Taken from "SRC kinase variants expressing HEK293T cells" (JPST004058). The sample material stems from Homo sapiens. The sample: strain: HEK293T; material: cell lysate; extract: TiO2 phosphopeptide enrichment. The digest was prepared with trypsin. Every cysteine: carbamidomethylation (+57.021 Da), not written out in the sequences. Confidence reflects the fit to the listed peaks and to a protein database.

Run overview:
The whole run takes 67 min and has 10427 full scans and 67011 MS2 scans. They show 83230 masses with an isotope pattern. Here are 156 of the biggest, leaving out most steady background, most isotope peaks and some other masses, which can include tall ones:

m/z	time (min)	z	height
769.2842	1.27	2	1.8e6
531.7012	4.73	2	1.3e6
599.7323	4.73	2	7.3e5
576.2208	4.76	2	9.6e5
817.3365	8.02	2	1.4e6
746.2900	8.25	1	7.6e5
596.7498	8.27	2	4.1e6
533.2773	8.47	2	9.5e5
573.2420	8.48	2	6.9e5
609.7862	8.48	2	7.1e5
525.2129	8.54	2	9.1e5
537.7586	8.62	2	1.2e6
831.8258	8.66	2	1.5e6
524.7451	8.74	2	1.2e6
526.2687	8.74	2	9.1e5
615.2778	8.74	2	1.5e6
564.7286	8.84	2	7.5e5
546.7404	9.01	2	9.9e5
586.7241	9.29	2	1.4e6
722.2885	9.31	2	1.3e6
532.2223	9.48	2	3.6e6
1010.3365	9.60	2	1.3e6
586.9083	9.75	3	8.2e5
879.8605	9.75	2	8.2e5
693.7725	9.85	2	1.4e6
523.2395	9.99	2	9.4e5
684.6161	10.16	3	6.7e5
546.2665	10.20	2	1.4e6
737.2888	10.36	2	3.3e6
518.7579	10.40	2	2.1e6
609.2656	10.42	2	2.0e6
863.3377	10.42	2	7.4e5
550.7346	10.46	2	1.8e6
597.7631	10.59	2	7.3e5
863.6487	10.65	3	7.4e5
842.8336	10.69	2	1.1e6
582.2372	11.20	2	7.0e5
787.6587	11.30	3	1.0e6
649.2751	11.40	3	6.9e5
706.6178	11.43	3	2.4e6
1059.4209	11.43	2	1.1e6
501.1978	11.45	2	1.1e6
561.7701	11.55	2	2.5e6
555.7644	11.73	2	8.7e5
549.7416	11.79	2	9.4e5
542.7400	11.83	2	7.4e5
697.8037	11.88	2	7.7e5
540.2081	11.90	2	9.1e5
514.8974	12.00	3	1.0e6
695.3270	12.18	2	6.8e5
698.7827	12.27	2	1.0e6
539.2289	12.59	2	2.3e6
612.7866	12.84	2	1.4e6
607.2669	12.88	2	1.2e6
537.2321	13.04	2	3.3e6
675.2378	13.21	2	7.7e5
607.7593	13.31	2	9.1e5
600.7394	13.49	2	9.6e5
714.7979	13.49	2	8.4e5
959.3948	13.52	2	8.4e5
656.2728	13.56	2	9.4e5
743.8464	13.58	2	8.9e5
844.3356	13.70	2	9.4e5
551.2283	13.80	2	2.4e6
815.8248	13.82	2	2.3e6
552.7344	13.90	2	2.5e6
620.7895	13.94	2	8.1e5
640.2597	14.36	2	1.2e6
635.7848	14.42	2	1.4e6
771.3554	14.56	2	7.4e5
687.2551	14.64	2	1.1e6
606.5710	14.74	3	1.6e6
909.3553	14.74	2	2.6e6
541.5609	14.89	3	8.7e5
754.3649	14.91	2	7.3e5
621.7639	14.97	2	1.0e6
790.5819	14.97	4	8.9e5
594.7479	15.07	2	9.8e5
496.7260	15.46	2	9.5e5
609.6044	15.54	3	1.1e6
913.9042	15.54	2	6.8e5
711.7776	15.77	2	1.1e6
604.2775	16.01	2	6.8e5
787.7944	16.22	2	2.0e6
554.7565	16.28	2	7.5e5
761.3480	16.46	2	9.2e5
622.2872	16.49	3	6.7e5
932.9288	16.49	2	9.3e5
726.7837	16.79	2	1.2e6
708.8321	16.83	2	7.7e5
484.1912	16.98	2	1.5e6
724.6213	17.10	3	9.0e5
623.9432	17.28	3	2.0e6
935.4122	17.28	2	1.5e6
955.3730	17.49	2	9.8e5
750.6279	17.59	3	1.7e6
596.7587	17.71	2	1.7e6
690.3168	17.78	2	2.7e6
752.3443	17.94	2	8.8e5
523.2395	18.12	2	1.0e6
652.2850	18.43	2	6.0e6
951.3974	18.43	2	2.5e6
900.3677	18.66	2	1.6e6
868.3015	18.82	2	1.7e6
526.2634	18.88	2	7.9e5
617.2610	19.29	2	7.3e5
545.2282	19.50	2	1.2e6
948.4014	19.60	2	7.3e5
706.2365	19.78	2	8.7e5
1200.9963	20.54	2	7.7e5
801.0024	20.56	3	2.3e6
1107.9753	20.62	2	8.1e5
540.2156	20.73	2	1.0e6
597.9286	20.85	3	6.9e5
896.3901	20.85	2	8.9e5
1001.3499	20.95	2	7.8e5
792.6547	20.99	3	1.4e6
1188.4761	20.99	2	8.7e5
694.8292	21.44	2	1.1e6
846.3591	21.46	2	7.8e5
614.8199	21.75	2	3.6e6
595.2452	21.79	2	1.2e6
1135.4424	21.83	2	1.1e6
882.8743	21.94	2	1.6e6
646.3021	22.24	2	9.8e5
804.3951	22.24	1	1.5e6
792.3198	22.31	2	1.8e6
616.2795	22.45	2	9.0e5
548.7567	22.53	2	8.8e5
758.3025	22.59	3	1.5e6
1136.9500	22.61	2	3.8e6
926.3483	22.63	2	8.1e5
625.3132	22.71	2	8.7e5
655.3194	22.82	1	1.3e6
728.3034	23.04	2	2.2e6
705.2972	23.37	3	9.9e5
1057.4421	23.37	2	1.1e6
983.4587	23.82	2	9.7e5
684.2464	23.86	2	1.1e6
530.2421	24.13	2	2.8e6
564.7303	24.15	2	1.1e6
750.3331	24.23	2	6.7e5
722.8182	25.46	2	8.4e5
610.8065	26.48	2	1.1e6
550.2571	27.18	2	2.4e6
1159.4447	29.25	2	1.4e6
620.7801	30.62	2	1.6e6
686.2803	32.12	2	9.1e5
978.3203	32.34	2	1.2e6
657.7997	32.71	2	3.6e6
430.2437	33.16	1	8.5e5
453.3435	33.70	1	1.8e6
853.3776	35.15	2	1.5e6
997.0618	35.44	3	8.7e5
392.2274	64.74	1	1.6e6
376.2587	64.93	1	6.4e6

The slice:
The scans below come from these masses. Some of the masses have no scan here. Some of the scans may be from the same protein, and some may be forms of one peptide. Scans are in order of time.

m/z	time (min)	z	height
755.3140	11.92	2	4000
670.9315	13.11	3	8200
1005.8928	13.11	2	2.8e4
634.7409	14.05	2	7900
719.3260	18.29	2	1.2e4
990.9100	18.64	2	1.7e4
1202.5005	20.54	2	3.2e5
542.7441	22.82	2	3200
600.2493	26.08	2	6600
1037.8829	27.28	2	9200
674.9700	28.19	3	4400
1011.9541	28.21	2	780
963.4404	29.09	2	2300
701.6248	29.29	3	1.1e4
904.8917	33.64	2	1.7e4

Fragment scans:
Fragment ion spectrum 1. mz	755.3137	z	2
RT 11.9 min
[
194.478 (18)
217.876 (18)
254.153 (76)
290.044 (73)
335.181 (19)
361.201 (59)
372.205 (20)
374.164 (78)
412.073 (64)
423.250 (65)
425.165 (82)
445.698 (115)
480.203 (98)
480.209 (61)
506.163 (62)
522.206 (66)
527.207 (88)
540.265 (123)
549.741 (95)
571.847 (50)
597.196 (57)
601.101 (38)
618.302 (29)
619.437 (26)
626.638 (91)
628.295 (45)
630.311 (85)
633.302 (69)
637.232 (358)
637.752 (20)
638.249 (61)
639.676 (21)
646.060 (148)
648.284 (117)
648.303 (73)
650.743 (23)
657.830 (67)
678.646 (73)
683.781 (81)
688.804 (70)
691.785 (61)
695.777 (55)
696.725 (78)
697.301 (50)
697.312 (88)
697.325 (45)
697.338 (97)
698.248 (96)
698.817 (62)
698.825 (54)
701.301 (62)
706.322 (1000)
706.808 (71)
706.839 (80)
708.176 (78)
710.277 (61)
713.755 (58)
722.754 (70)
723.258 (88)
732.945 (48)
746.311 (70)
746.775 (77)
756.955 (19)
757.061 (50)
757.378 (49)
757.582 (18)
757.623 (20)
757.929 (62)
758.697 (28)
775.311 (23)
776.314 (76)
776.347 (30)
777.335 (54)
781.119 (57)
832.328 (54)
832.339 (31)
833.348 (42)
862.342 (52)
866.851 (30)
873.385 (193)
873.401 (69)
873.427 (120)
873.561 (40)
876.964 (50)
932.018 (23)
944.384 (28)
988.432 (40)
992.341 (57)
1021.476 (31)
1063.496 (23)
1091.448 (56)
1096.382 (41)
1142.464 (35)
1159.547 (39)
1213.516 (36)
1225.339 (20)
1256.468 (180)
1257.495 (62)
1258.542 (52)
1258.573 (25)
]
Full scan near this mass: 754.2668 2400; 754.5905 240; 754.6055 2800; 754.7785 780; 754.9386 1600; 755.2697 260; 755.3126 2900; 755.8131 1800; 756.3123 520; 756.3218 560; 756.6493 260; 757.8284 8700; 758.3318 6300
Best candidate: RPS[Phospho]TDPQPCSER
Probability: 55%
Not ruled out: RPST[Phospho]DPQPCSER (prob. 40%)
Localization is not certain.
Assignments, taking the likeliest candidate: y3-17 (374.164), b8^2 (480.203), b4 (522.206), b5 (637.232), y5 (648.284), p-98^2 (706.322), p-18^2 (746.311), y6 (776.347), b7 (862.342), y7 (873.385), y8 (988.432), y10 (1256.468)

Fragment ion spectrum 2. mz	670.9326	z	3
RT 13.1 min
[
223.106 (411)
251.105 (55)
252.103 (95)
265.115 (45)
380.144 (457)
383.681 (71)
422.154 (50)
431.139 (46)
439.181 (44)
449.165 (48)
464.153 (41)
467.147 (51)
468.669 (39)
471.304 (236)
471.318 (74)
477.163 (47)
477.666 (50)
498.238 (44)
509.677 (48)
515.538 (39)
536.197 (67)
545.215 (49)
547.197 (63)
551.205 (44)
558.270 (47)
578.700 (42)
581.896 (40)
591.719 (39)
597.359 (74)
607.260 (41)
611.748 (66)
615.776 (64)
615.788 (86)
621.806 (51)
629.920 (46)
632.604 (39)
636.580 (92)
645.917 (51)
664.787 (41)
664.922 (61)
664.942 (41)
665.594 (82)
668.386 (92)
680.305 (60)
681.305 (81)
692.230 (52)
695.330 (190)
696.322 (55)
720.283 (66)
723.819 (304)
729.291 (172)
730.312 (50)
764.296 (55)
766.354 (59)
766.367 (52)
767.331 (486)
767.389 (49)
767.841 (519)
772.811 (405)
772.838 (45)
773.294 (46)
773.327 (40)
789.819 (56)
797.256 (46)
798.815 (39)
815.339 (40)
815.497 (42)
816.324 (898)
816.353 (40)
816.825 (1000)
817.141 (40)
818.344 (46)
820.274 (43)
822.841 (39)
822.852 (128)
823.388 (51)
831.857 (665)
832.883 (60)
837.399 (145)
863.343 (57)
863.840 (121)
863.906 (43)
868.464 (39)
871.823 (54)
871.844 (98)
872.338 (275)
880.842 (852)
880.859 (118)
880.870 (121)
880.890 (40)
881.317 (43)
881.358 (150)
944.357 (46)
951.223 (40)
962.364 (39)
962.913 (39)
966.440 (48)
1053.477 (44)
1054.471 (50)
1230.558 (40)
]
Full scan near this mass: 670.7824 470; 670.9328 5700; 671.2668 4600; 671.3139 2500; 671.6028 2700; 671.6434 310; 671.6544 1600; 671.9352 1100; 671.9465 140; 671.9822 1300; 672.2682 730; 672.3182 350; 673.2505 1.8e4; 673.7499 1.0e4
Best candidate: SYESSEDCSEAAGS[Phospho]PARK
Probability: 99%
Assignments: a2 (223.106), b2 (251.105), b3 (380.144), y7^2 (383.681), b4-18 (449.165), y4 (471.304), b5-18 (536.197), y11-98^2 (558.270), y6-98 (597.359), y11^2 (607.260), y12-98^2 (615.776), p-18^3 (664.922), y7-98 (668.386), y13-98^2 (680.305), y6 (695.330), y13-18^2 (720.283), y14-98^2 (723.819), y13^2 (729.291), y14-17^2 (764.296), y7 (766.367), y15-98^2 (767.331), y14^2 (772.811), y15^2 (816.324), y15^2 M+1 (816.825), y16-98^2 (831.857), y8 (837.399), y9-98 (868.464), y16-18^2 (871.844), y16-17^2 (872.338), y16^2 (880.842), y17^2 (962.364), y9 (966.440), y10 (1053.477), y12-98 (1230.558)

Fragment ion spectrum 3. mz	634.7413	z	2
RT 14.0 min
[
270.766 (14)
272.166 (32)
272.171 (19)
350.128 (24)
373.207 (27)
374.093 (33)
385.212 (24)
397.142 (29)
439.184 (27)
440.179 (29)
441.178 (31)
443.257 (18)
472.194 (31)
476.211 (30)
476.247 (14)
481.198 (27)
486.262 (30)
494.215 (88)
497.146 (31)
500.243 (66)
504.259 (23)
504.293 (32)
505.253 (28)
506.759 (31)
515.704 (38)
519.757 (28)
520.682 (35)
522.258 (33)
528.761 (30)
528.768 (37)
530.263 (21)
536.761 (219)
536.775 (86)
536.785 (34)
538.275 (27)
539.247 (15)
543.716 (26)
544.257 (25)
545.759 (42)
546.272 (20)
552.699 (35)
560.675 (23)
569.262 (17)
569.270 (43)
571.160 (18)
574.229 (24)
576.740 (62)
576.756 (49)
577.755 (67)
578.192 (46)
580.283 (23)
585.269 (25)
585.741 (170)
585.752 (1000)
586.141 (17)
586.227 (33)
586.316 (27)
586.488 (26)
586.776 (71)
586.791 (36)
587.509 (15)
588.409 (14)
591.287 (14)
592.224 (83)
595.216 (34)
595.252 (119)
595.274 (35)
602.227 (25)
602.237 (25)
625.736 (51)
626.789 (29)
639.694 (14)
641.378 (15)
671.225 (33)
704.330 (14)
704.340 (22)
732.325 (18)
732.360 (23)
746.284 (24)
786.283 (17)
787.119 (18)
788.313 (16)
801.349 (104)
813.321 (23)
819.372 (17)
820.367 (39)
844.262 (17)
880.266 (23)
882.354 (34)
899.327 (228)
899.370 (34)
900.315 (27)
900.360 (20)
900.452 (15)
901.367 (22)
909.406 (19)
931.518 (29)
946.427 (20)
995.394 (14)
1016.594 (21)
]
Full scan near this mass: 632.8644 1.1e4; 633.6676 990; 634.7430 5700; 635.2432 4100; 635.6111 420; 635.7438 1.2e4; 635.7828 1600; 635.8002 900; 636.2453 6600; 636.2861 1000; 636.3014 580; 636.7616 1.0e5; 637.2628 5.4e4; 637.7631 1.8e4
Best candidate: IDRDS[Phospho]YS[Phospho]PR
Probability: 90%
Assignments: y2 (272.171), b3 (385.212), b4 (500.243), y4-98 (504.259), y7^2 (520.682), b5-98 (569.270), y8^2 (578.192), p-98^2 (585.752), y4 (602.237), p-18^2 (625.736), b6-98 (732.325), y6-98 (786.283), b7-98 (899.327)

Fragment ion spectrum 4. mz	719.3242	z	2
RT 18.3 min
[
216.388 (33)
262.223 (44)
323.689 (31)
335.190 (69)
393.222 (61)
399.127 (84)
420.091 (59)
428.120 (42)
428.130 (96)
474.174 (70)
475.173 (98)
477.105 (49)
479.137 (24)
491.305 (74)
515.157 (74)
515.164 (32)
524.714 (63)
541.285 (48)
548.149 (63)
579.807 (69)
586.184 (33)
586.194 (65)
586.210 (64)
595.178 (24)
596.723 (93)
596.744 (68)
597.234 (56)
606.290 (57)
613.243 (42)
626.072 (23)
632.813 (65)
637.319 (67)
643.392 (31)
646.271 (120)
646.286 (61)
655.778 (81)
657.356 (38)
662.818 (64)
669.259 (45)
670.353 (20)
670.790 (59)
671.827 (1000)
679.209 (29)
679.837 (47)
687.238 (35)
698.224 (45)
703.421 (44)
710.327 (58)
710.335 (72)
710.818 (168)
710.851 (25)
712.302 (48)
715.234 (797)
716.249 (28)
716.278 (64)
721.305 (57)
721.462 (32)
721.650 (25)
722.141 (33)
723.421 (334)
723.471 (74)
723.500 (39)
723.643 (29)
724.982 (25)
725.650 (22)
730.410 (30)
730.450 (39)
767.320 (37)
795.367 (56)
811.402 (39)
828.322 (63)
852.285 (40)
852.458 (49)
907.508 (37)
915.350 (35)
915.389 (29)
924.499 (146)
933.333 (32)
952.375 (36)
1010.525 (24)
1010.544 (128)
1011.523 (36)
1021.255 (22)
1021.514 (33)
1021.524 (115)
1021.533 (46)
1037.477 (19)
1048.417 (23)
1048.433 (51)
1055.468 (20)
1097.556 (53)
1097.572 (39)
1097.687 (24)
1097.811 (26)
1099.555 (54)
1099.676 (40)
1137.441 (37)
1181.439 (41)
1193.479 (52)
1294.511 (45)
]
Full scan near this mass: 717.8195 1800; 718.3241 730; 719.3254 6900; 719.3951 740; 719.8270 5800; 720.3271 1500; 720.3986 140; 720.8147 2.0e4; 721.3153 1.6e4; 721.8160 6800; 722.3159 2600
Best candidate: EPRALGVEDT[Phospho]DR
Probability: 60%
Assignments: y4 (586.184), y11-17^2 (646.286), p-18^2 (710.327), p-17^2 (710.818), y5 (715.234), b7 (723.421), b8 (852.458)

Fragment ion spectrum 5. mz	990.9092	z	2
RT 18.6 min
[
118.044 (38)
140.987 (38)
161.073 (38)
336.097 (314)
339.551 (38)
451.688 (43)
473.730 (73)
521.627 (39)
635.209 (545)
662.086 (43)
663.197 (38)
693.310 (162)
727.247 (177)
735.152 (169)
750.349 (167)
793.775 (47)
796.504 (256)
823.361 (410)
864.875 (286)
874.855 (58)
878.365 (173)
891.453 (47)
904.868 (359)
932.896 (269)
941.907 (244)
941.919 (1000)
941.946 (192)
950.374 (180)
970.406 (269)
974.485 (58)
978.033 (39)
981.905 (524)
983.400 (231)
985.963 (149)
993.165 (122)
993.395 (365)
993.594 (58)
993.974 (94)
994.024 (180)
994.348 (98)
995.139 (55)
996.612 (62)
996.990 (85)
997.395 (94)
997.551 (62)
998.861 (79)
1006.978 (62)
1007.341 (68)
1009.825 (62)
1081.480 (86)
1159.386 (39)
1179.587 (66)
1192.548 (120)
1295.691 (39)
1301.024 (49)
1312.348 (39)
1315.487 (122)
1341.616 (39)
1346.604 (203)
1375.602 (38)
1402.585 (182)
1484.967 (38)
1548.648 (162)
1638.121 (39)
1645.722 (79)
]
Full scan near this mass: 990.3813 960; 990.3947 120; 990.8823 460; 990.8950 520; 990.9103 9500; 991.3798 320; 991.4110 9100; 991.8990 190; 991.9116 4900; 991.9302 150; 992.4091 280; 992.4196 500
Best candidate: unassigned

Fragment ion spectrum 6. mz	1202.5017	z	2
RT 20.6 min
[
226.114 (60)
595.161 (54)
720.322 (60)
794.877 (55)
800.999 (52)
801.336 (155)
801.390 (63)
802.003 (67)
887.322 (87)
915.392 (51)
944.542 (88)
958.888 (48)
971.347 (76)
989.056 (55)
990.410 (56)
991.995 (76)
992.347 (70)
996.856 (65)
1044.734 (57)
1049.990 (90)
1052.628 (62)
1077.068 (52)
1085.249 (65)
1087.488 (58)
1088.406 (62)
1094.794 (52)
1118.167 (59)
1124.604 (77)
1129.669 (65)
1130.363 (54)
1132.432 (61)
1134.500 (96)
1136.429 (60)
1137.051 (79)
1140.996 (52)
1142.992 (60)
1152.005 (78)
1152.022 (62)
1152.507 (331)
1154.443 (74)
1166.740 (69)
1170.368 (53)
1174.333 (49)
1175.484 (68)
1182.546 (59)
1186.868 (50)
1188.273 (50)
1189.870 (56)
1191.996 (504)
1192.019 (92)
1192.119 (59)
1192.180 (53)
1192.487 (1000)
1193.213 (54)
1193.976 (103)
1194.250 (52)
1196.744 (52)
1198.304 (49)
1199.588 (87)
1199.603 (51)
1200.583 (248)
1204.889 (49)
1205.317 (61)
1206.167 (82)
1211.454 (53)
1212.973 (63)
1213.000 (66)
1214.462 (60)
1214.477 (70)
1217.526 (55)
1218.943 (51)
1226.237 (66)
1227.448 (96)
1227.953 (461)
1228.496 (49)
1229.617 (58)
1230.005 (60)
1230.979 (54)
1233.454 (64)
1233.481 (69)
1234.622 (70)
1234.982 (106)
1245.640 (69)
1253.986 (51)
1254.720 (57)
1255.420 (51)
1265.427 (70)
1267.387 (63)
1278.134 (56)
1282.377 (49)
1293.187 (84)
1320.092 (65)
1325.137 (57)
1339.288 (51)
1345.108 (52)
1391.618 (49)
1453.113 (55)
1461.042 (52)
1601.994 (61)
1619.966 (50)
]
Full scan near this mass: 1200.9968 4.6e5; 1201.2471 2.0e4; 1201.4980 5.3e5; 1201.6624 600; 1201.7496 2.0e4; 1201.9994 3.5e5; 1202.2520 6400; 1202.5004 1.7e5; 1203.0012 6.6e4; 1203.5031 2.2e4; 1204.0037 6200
Best candidate: none found

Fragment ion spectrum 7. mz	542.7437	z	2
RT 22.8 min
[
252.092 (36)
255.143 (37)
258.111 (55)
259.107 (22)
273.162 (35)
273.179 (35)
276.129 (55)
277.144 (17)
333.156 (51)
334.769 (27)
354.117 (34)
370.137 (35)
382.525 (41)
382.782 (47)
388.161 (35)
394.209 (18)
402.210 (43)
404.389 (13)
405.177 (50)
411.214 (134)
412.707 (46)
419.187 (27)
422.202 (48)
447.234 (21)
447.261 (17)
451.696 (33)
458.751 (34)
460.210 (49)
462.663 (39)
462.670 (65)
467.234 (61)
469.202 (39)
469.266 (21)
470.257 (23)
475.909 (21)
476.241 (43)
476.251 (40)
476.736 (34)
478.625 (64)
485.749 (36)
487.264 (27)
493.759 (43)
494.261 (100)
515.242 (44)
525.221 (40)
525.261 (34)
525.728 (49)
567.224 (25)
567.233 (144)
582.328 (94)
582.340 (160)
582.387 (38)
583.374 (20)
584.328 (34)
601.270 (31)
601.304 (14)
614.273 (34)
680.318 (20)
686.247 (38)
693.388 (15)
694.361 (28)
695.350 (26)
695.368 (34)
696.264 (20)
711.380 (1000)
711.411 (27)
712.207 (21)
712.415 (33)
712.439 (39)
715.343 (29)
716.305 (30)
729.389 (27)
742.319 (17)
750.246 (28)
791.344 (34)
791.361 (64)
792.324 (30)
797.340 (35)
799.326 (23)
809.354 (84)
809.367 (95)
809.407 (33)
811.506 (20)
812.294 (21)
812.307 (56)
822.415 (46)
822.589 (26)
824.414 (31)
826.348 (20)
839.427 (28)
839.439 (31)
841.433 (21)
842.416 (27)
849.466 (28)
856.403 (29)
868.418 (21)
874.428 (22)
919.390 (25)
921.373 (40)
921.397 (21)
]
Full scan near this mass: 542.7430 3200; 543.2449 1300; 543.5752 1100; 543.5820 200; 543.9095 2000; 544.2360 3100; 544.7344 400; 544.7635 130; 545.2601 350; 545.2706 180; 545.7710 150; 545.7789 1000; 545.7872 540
Best candidate: FQELS[Phospho]QPR
Probability: 80%
Assignments: y2-17 (255.143), b2-17 (259.107), b2 (276.129), b3 (405.177), y7-18^2 (460.210), y7^2 (469.202), p-98^2 (493.759), y4 (567.233), y5-98 (582.340), y5 (680.318), y6-98 (711.380), b6-98 (715.343), y6-18 (791.344), y6-17 (792.324), y6 (809.354), y7-98 (839.439), y7-18 (919.390)

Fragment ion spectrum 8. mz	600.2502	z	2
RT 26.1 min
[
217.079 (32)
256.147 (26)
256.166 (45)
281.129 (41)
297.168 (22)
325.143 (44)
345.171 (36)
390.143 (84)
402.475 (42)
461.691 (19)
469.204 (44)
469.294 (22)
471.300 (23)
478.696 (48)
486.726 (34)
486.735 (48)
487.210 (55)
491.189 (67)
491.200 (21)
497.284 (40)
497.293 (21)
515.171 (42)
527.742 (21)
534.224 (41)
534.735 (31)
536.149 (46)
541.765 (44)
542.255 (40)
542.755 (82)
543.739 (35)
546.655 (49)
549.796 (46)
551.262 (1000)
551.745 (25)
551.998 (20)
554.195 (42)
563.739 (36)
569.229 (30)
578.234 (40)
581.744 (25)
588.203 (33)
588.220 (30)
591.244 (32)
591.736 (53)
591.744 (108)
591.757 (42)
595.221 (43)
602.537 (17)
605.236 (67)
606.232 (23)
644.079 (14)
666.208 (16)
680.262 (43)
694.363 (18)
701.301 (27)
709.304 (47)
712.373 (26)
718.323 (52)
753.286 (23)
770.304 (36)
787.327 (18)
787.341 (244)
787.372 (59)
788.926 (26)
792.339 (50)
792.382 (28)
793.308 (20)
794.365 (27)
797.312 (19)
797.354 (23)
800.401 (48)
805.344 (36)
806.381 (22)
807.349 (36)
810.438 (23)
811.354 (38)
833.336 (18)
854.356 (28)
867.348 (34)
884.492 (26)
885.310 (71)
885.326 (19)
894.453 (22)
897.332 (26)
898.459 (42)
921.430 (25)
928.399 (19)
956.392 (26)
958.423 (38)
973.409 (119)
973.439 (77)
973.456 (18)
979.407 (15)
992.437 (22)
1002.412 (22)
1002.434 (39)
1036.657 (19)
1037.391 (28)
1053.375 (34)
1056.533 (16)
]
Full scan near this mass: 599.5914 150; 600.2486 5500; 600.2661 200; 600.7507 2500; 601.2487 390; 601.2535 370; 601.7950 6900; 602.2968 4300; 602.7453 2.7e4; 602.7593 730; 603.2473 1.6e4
Best candidate: KWS[Phospho]LNTY[Phospho]K
Probability: 99%
Assignments: b2-18 (297.168), y2 (390.143), y7-98^2 (487.210), y3 (491.189), b4-98 (497.284), p-98^2 (551.262), b4-17 (578.234), y4-17 (588.203), p-18^2 (591.244), p-17^2 (591.736), y4 (605.236), y5-17 (701.301), b5 (709.304), b6-98 (712.373), y5 (718.323), y6-98 (787.341), b6-18 (792.339), y6 (885.310), y7-98 (973.409), b7 (1053.375)

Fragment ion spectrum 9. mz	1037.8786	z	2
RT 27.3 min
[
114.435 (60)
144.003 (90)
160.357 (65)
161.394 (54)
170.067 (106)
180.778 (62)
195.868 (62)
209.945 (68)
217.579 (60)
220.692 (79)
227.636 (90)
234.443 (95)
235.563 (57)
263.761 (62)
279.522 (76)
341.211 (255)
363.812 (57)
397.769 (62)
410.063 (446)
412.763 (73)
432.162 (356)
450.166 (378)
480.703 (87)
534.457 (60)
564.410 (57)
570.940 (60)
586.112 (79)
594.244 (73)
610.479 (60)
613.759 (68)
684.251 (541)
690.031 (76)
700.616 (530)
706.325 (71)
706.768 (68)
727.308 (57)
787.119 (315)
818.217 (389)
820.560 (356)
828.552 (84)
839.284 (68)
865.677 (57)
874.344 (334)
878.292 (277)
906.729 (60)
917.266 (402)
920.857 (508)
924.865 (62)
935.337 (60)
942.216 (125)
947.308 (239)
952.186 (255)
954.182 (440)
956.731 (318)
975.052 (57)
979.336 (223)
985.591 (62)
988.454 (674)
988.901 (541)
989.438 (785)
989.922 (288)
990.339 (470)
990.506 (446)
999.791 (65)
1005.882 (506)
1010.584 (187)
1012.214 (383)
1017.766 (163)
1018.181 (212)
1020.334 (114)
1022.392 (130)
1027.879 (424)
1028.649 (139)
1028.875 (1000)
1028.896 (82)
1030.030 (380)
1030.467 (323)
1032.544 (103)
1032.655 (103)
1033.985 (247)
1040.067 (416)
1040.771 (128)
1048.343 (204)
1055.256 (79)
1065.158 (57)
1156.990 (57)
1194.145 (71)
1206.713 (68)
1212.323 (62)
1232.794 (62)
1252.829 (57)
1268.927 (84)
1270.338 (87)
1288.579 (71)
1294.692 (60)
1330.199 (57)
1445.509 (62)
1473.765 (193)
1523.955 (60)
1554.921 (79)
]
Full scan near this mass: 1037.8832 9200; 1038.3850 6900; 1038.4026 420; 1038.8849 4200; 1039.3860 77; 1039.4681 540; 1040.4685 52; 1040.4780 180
Best candidate: unassigned

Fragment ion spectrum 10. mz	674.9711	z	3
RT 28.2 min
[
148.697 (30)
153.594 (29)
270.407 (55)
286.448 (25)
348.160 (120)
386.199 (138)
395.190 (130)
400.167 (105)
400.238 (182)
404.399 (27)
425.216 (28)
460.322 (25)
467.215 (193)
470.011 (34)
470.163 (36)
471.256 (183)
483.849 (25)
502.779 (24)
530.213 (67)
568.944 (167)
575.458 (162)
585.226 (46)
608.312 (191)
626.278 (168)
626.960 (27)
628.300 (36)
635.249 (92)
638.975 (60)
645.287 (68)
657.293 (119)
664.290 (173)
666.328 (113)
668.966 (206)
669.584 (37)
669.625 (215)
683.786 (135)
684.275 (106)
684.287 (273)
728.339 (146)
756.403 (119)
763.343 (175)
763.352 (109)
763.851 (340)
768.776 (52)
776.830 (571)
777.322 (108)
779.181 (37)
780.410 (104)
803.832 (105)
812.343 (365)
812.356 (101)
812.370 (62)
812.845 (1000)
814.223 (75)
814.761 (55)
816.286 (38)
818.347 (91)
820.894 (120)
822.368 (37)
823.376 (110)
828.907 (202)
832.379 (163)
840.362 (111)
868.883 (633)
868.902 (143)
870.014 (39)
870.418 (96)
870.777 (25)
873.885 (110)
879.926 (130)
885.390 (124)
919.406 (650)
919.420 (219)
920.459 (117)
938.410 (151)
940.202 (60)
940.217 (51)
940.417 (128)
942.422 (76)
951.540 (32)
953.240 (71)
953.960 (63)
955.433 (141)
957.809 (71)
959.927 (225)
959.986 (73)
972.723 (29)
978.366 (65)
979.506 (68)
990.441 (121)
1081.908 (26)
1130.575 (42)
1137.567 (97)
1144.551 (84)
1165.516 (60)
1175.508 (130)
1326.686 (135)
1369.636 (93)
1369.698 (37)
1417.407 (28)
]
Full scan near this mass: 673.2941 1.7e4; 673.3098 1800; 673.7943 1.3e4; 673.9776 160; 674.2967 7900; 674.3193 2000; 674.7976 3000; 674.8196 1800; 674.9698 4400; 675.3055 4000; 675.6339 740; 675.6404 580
Best candidate: NATLAWDSSHSSIQNS[Phospho]PK
Probability: 90%
Assignments: HSSI internal (425.216), b5 (471.256), y11^2 (626.278), y5-18 (635.249), p-18^3 (668.966), y12^2 (683.786), y14-98^2 (763.352), y13^2 (776.830), y14-17^2 (803.832), y14^2 (812.343), y15^2 (868.883), y16-98^2 (870.418), y16^2 (919.406), y8 (940.417), y9-98 (979.506)

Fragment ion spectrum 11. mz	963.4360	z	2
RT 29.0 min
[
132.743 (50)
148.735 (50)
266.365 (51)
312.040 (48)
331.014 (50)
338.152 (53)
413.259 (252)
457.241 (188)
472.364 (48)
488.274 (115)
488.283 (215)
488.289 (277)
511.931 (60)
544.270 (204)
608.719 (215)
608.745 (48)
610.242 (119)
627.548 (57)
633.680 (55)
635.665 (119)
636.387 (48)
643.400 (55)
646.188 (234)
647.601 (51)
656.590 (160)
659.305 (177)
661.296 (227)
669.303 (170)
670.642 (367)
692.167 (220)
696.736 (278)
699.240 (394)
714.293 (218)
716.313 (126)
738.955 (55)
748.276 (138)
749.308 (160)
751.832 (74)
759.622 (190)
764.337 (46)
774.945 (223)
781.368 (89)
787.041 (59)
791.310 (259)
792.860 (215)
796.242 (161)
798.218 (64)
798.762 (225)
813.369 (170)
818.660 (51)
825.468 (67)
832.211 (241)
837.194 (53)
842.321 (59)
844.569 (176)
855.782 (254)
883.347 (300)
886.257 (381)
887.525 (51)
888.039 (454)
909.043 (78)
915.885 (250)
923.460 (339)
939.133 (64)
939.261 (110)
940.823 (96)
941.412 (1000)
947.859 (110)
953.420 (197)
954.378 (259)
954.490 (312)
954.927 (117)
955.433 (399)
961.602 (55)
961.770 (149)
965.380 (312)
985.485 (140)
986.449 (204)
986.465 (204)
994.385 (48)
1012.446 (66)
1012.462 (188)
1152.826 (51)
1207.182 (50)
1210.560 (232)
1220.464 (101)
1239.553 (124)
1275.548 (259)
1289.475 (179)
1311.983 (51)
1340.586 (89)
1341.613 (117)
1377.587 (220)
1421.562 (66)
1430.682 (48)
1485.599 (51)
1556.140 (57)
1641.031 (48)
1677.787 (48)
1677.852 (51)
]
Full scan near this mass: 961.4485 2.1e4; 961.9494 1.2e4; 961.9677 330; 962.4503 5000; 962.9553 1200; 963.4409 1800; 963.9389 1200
Best candidate: ASIANSDGPTAGSQT[Phospho]PPFK
Probability: 98%
Assignments: b5 (457.241), y4 (488.289), b6 (544.270), b7 (659.305), y5 (669.303), b8 (716.313), b9 (813.369), y8 (941.412), p-17^2 (954.927), y9 (1012.446), y11 (1210.560), b14-18 (1239.553), b15-98 (1340.586), b15-17 (1421.562)

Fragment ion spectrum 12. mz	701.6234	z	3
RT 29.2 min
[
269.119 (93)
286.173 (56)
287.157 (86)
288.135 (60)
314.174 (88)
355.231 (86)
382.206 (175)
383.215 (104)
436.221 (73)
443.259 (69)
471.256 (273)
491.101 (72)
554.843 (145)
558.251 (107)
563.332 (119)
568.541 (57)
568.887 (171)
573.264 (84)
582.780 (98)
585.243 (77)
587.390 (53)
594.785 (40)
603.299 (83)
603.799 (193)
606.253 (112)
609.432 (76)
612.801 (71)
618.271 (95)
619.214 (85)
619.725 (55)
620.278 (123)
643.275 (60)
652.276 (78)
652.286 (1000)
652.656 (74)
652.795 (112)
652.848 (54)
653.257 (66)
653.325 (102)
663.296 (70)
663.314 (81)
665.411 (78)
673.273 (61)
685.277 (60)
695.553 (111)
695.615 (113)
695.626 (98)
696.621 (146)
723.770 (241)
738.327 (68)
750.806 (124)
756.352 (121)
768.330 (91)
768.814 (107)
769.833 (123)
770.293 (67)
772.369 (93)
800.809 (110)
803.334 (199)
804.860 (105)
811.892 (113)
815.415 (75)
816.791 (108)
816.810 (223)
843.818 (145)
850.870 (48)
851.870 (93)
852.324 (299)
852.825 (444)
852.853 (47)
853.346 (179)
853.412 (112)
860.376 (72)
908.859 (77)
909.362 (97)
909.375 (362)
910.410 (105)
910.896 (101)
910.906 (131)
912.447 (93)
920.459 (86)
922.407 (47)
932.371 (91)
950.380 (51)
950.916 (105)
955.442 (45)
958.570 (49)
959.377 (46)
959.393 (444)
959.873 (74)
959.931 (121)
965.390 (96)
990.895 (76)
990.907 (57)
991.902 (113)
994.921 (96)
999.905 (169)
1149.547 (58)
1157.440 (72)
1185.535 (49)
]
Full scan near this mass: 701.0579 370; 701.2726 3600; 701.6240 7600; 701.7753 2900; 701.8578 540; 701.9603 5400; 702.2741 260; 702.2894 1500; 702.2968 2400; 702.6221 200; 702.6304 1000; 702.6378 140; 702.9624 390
Relative to scan 10, this peptide measures about 79.96 Da heavier. Shared peaks include that scan's b5. Moved by the same mass, divided by the ion's charge: scan 10's y12^2 to 723.770, y13^2 to 816.810, y14^2 to 852.324, y15^2 to 908.859, y16^2 to 959.393.
Best candidate: NATLAWDSSHSS[Phospho]IQNS[Phospho]PK
Probability: 55%
Not ruled out: NATLAWDSSHS[Phospho]SIQNS[Phospho]PK (prob. 35%)
Localization is not certain.
Assignments, taking the likeliest candidate: b3-18 (269.119), b4-18 (382.206), a5 (443.259), b5 (471.256), y15^3 (606.253), b12-98^2 (620.278), y5 (653.257), p-18^3 (695.626), y12^2 (723.770), b7 (772.369), y14-98^2 (803.334), y13^2 (816.810), y14-17^2 (843.818), y14^2 (852.324), y14^2 M+1 (852.825), y15^2 (908.859), y15^2 M+1 (909.362), y16-98^2 (910.410), y16-98^2 M+1 (910.906), y8-98 (922.407), y16-18^2 (950.380), y16^2 (959.393), y17^2 (994.921), y9 (1157.440)

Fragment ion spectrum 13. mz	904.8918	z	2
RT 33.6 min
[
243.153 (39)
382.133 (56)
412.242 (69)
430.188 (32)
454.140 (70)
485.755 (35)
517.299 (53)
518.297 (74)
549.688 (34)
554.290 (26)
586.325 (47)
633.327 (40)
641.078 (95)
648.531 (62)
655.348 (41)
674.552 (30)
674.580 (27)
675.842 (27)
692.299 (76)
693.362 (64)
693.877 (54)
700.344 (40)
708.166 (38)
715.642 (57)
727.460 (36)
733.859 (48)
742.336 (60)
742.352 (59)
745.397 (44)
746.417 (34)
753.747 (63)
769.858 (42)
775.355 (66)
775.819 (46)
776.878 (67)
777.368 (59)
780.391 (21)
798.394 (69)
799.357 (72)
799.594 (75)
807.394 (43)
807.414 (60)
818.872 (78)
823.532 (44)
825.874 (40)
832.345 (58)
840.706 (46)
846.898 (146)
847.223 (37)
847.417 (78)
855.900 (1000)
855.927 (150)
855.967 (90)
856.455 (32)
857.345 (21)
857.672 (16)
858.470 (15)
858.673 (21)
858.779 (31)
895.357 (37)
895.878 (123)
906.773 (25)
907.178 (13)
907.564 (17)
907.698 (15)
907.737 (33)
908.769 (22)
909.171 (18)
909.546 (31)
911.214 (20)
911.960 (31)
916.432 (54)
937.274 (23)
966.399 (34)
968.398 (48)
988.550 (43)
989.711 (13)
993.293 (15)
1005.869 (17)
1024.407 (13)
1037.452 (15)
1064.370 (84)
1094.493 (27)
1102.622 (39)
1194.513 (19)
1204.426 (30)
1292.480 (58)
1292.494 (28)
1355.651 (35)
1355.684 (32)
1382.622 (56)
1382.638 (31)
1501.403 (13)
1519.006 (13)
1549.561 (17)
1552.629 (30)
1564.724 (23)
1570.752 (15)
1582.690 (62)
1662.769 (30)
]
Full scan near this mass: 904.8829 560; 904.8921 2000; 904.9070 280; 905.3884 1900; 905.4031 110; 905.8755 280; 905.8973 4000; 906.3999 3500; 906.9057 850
Best candidate: S[Phospho]ASQS[Phospho]SLDKLDQELK
Probability: 50%
Not ruled out: S[Phospho]ASQSS[Phospho]LDKLDQELK (prob. 35%); SAS[Phospho]QS[Phospho]SLDKLDQELK (prob. 5%); SAS[Phospho]QSS[Phospho]LDKLDQELK (prob. 5%)
Localization is not certain.
Assignments, taking the likeliest candidate: b4 (454.140), y8-18^2 (485.755), y4 (517.299), y10-17^2 (586.325), y12-98^2 (693.362), b6 (708.166), y12^2 (742.352), y6 (745.397), y13-18^2 (776.878), y13-17^2 (777.368), p-98^2 (855.900), p-18^2 (895.878), b9-98 (966.399), y8 (988.550), b9 (1064.370), b11-98 (1194.513), b11 (1292.480), y11 (1355.651), b13 (1549.561), y13 (1570.752)

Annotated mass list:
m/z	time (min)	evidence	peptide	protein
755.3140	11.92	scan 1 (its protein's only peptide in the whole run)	RPS[Phospho]TDPQPCSER (site uncertain)	NKD2 (rests on one peptide)
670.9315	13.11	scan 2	SYESSEDCSEAAGS[Phospho]PARK	ALKBH5
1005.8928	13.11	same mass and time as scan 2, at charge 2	SYESSEDCSEAAGS[Phospho]PARK	ALKBH5
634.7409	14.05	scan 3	IDRDS[Phospho]YS[Phospho]PR	SCAF11
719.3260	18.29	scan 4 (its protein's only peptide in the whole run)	EPRALGVEDT[Phospho]DR (uncertain)	USP17L10, if the peptide is right (rests on one peptide)
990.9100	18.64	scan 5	unknown	-
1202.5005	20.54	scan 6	unknown	-
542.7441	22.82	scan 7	FQELS[Phospho]QPR (uncertain)	SPAG9, if the peptide is right
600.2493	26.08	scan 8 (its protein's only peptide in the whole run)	KWS[Phospho]LNTY[Phospho]K	ARFIP1 (rests on one peptide)
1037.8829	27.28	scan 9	unknown	-
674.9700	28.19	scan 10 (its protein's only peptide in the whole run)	NATLAWDSSHSSIQNS[Phospho]PK	ABCC5 (rests on one peptide)
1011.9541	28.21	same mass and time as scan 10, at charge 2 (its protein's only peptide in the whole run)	NATLAWDSSHSSIQNS[Phospho]PK	ABCC5 (rests on one peptide)
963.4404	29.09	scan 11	ASIANSDGPTAGSQT[Phospho]PPFK	PHACTR2
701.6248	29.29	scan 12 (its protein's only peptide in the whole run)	NATLAWDSSHSS[Phospho]IQNS[Phospho]PK (site uncertain)	ABCC5 (rests on one peptide)
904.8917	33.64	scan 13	S[Phospho]ASQS[Phospho]SLDKLDQELK (site uncertain)	SPAG9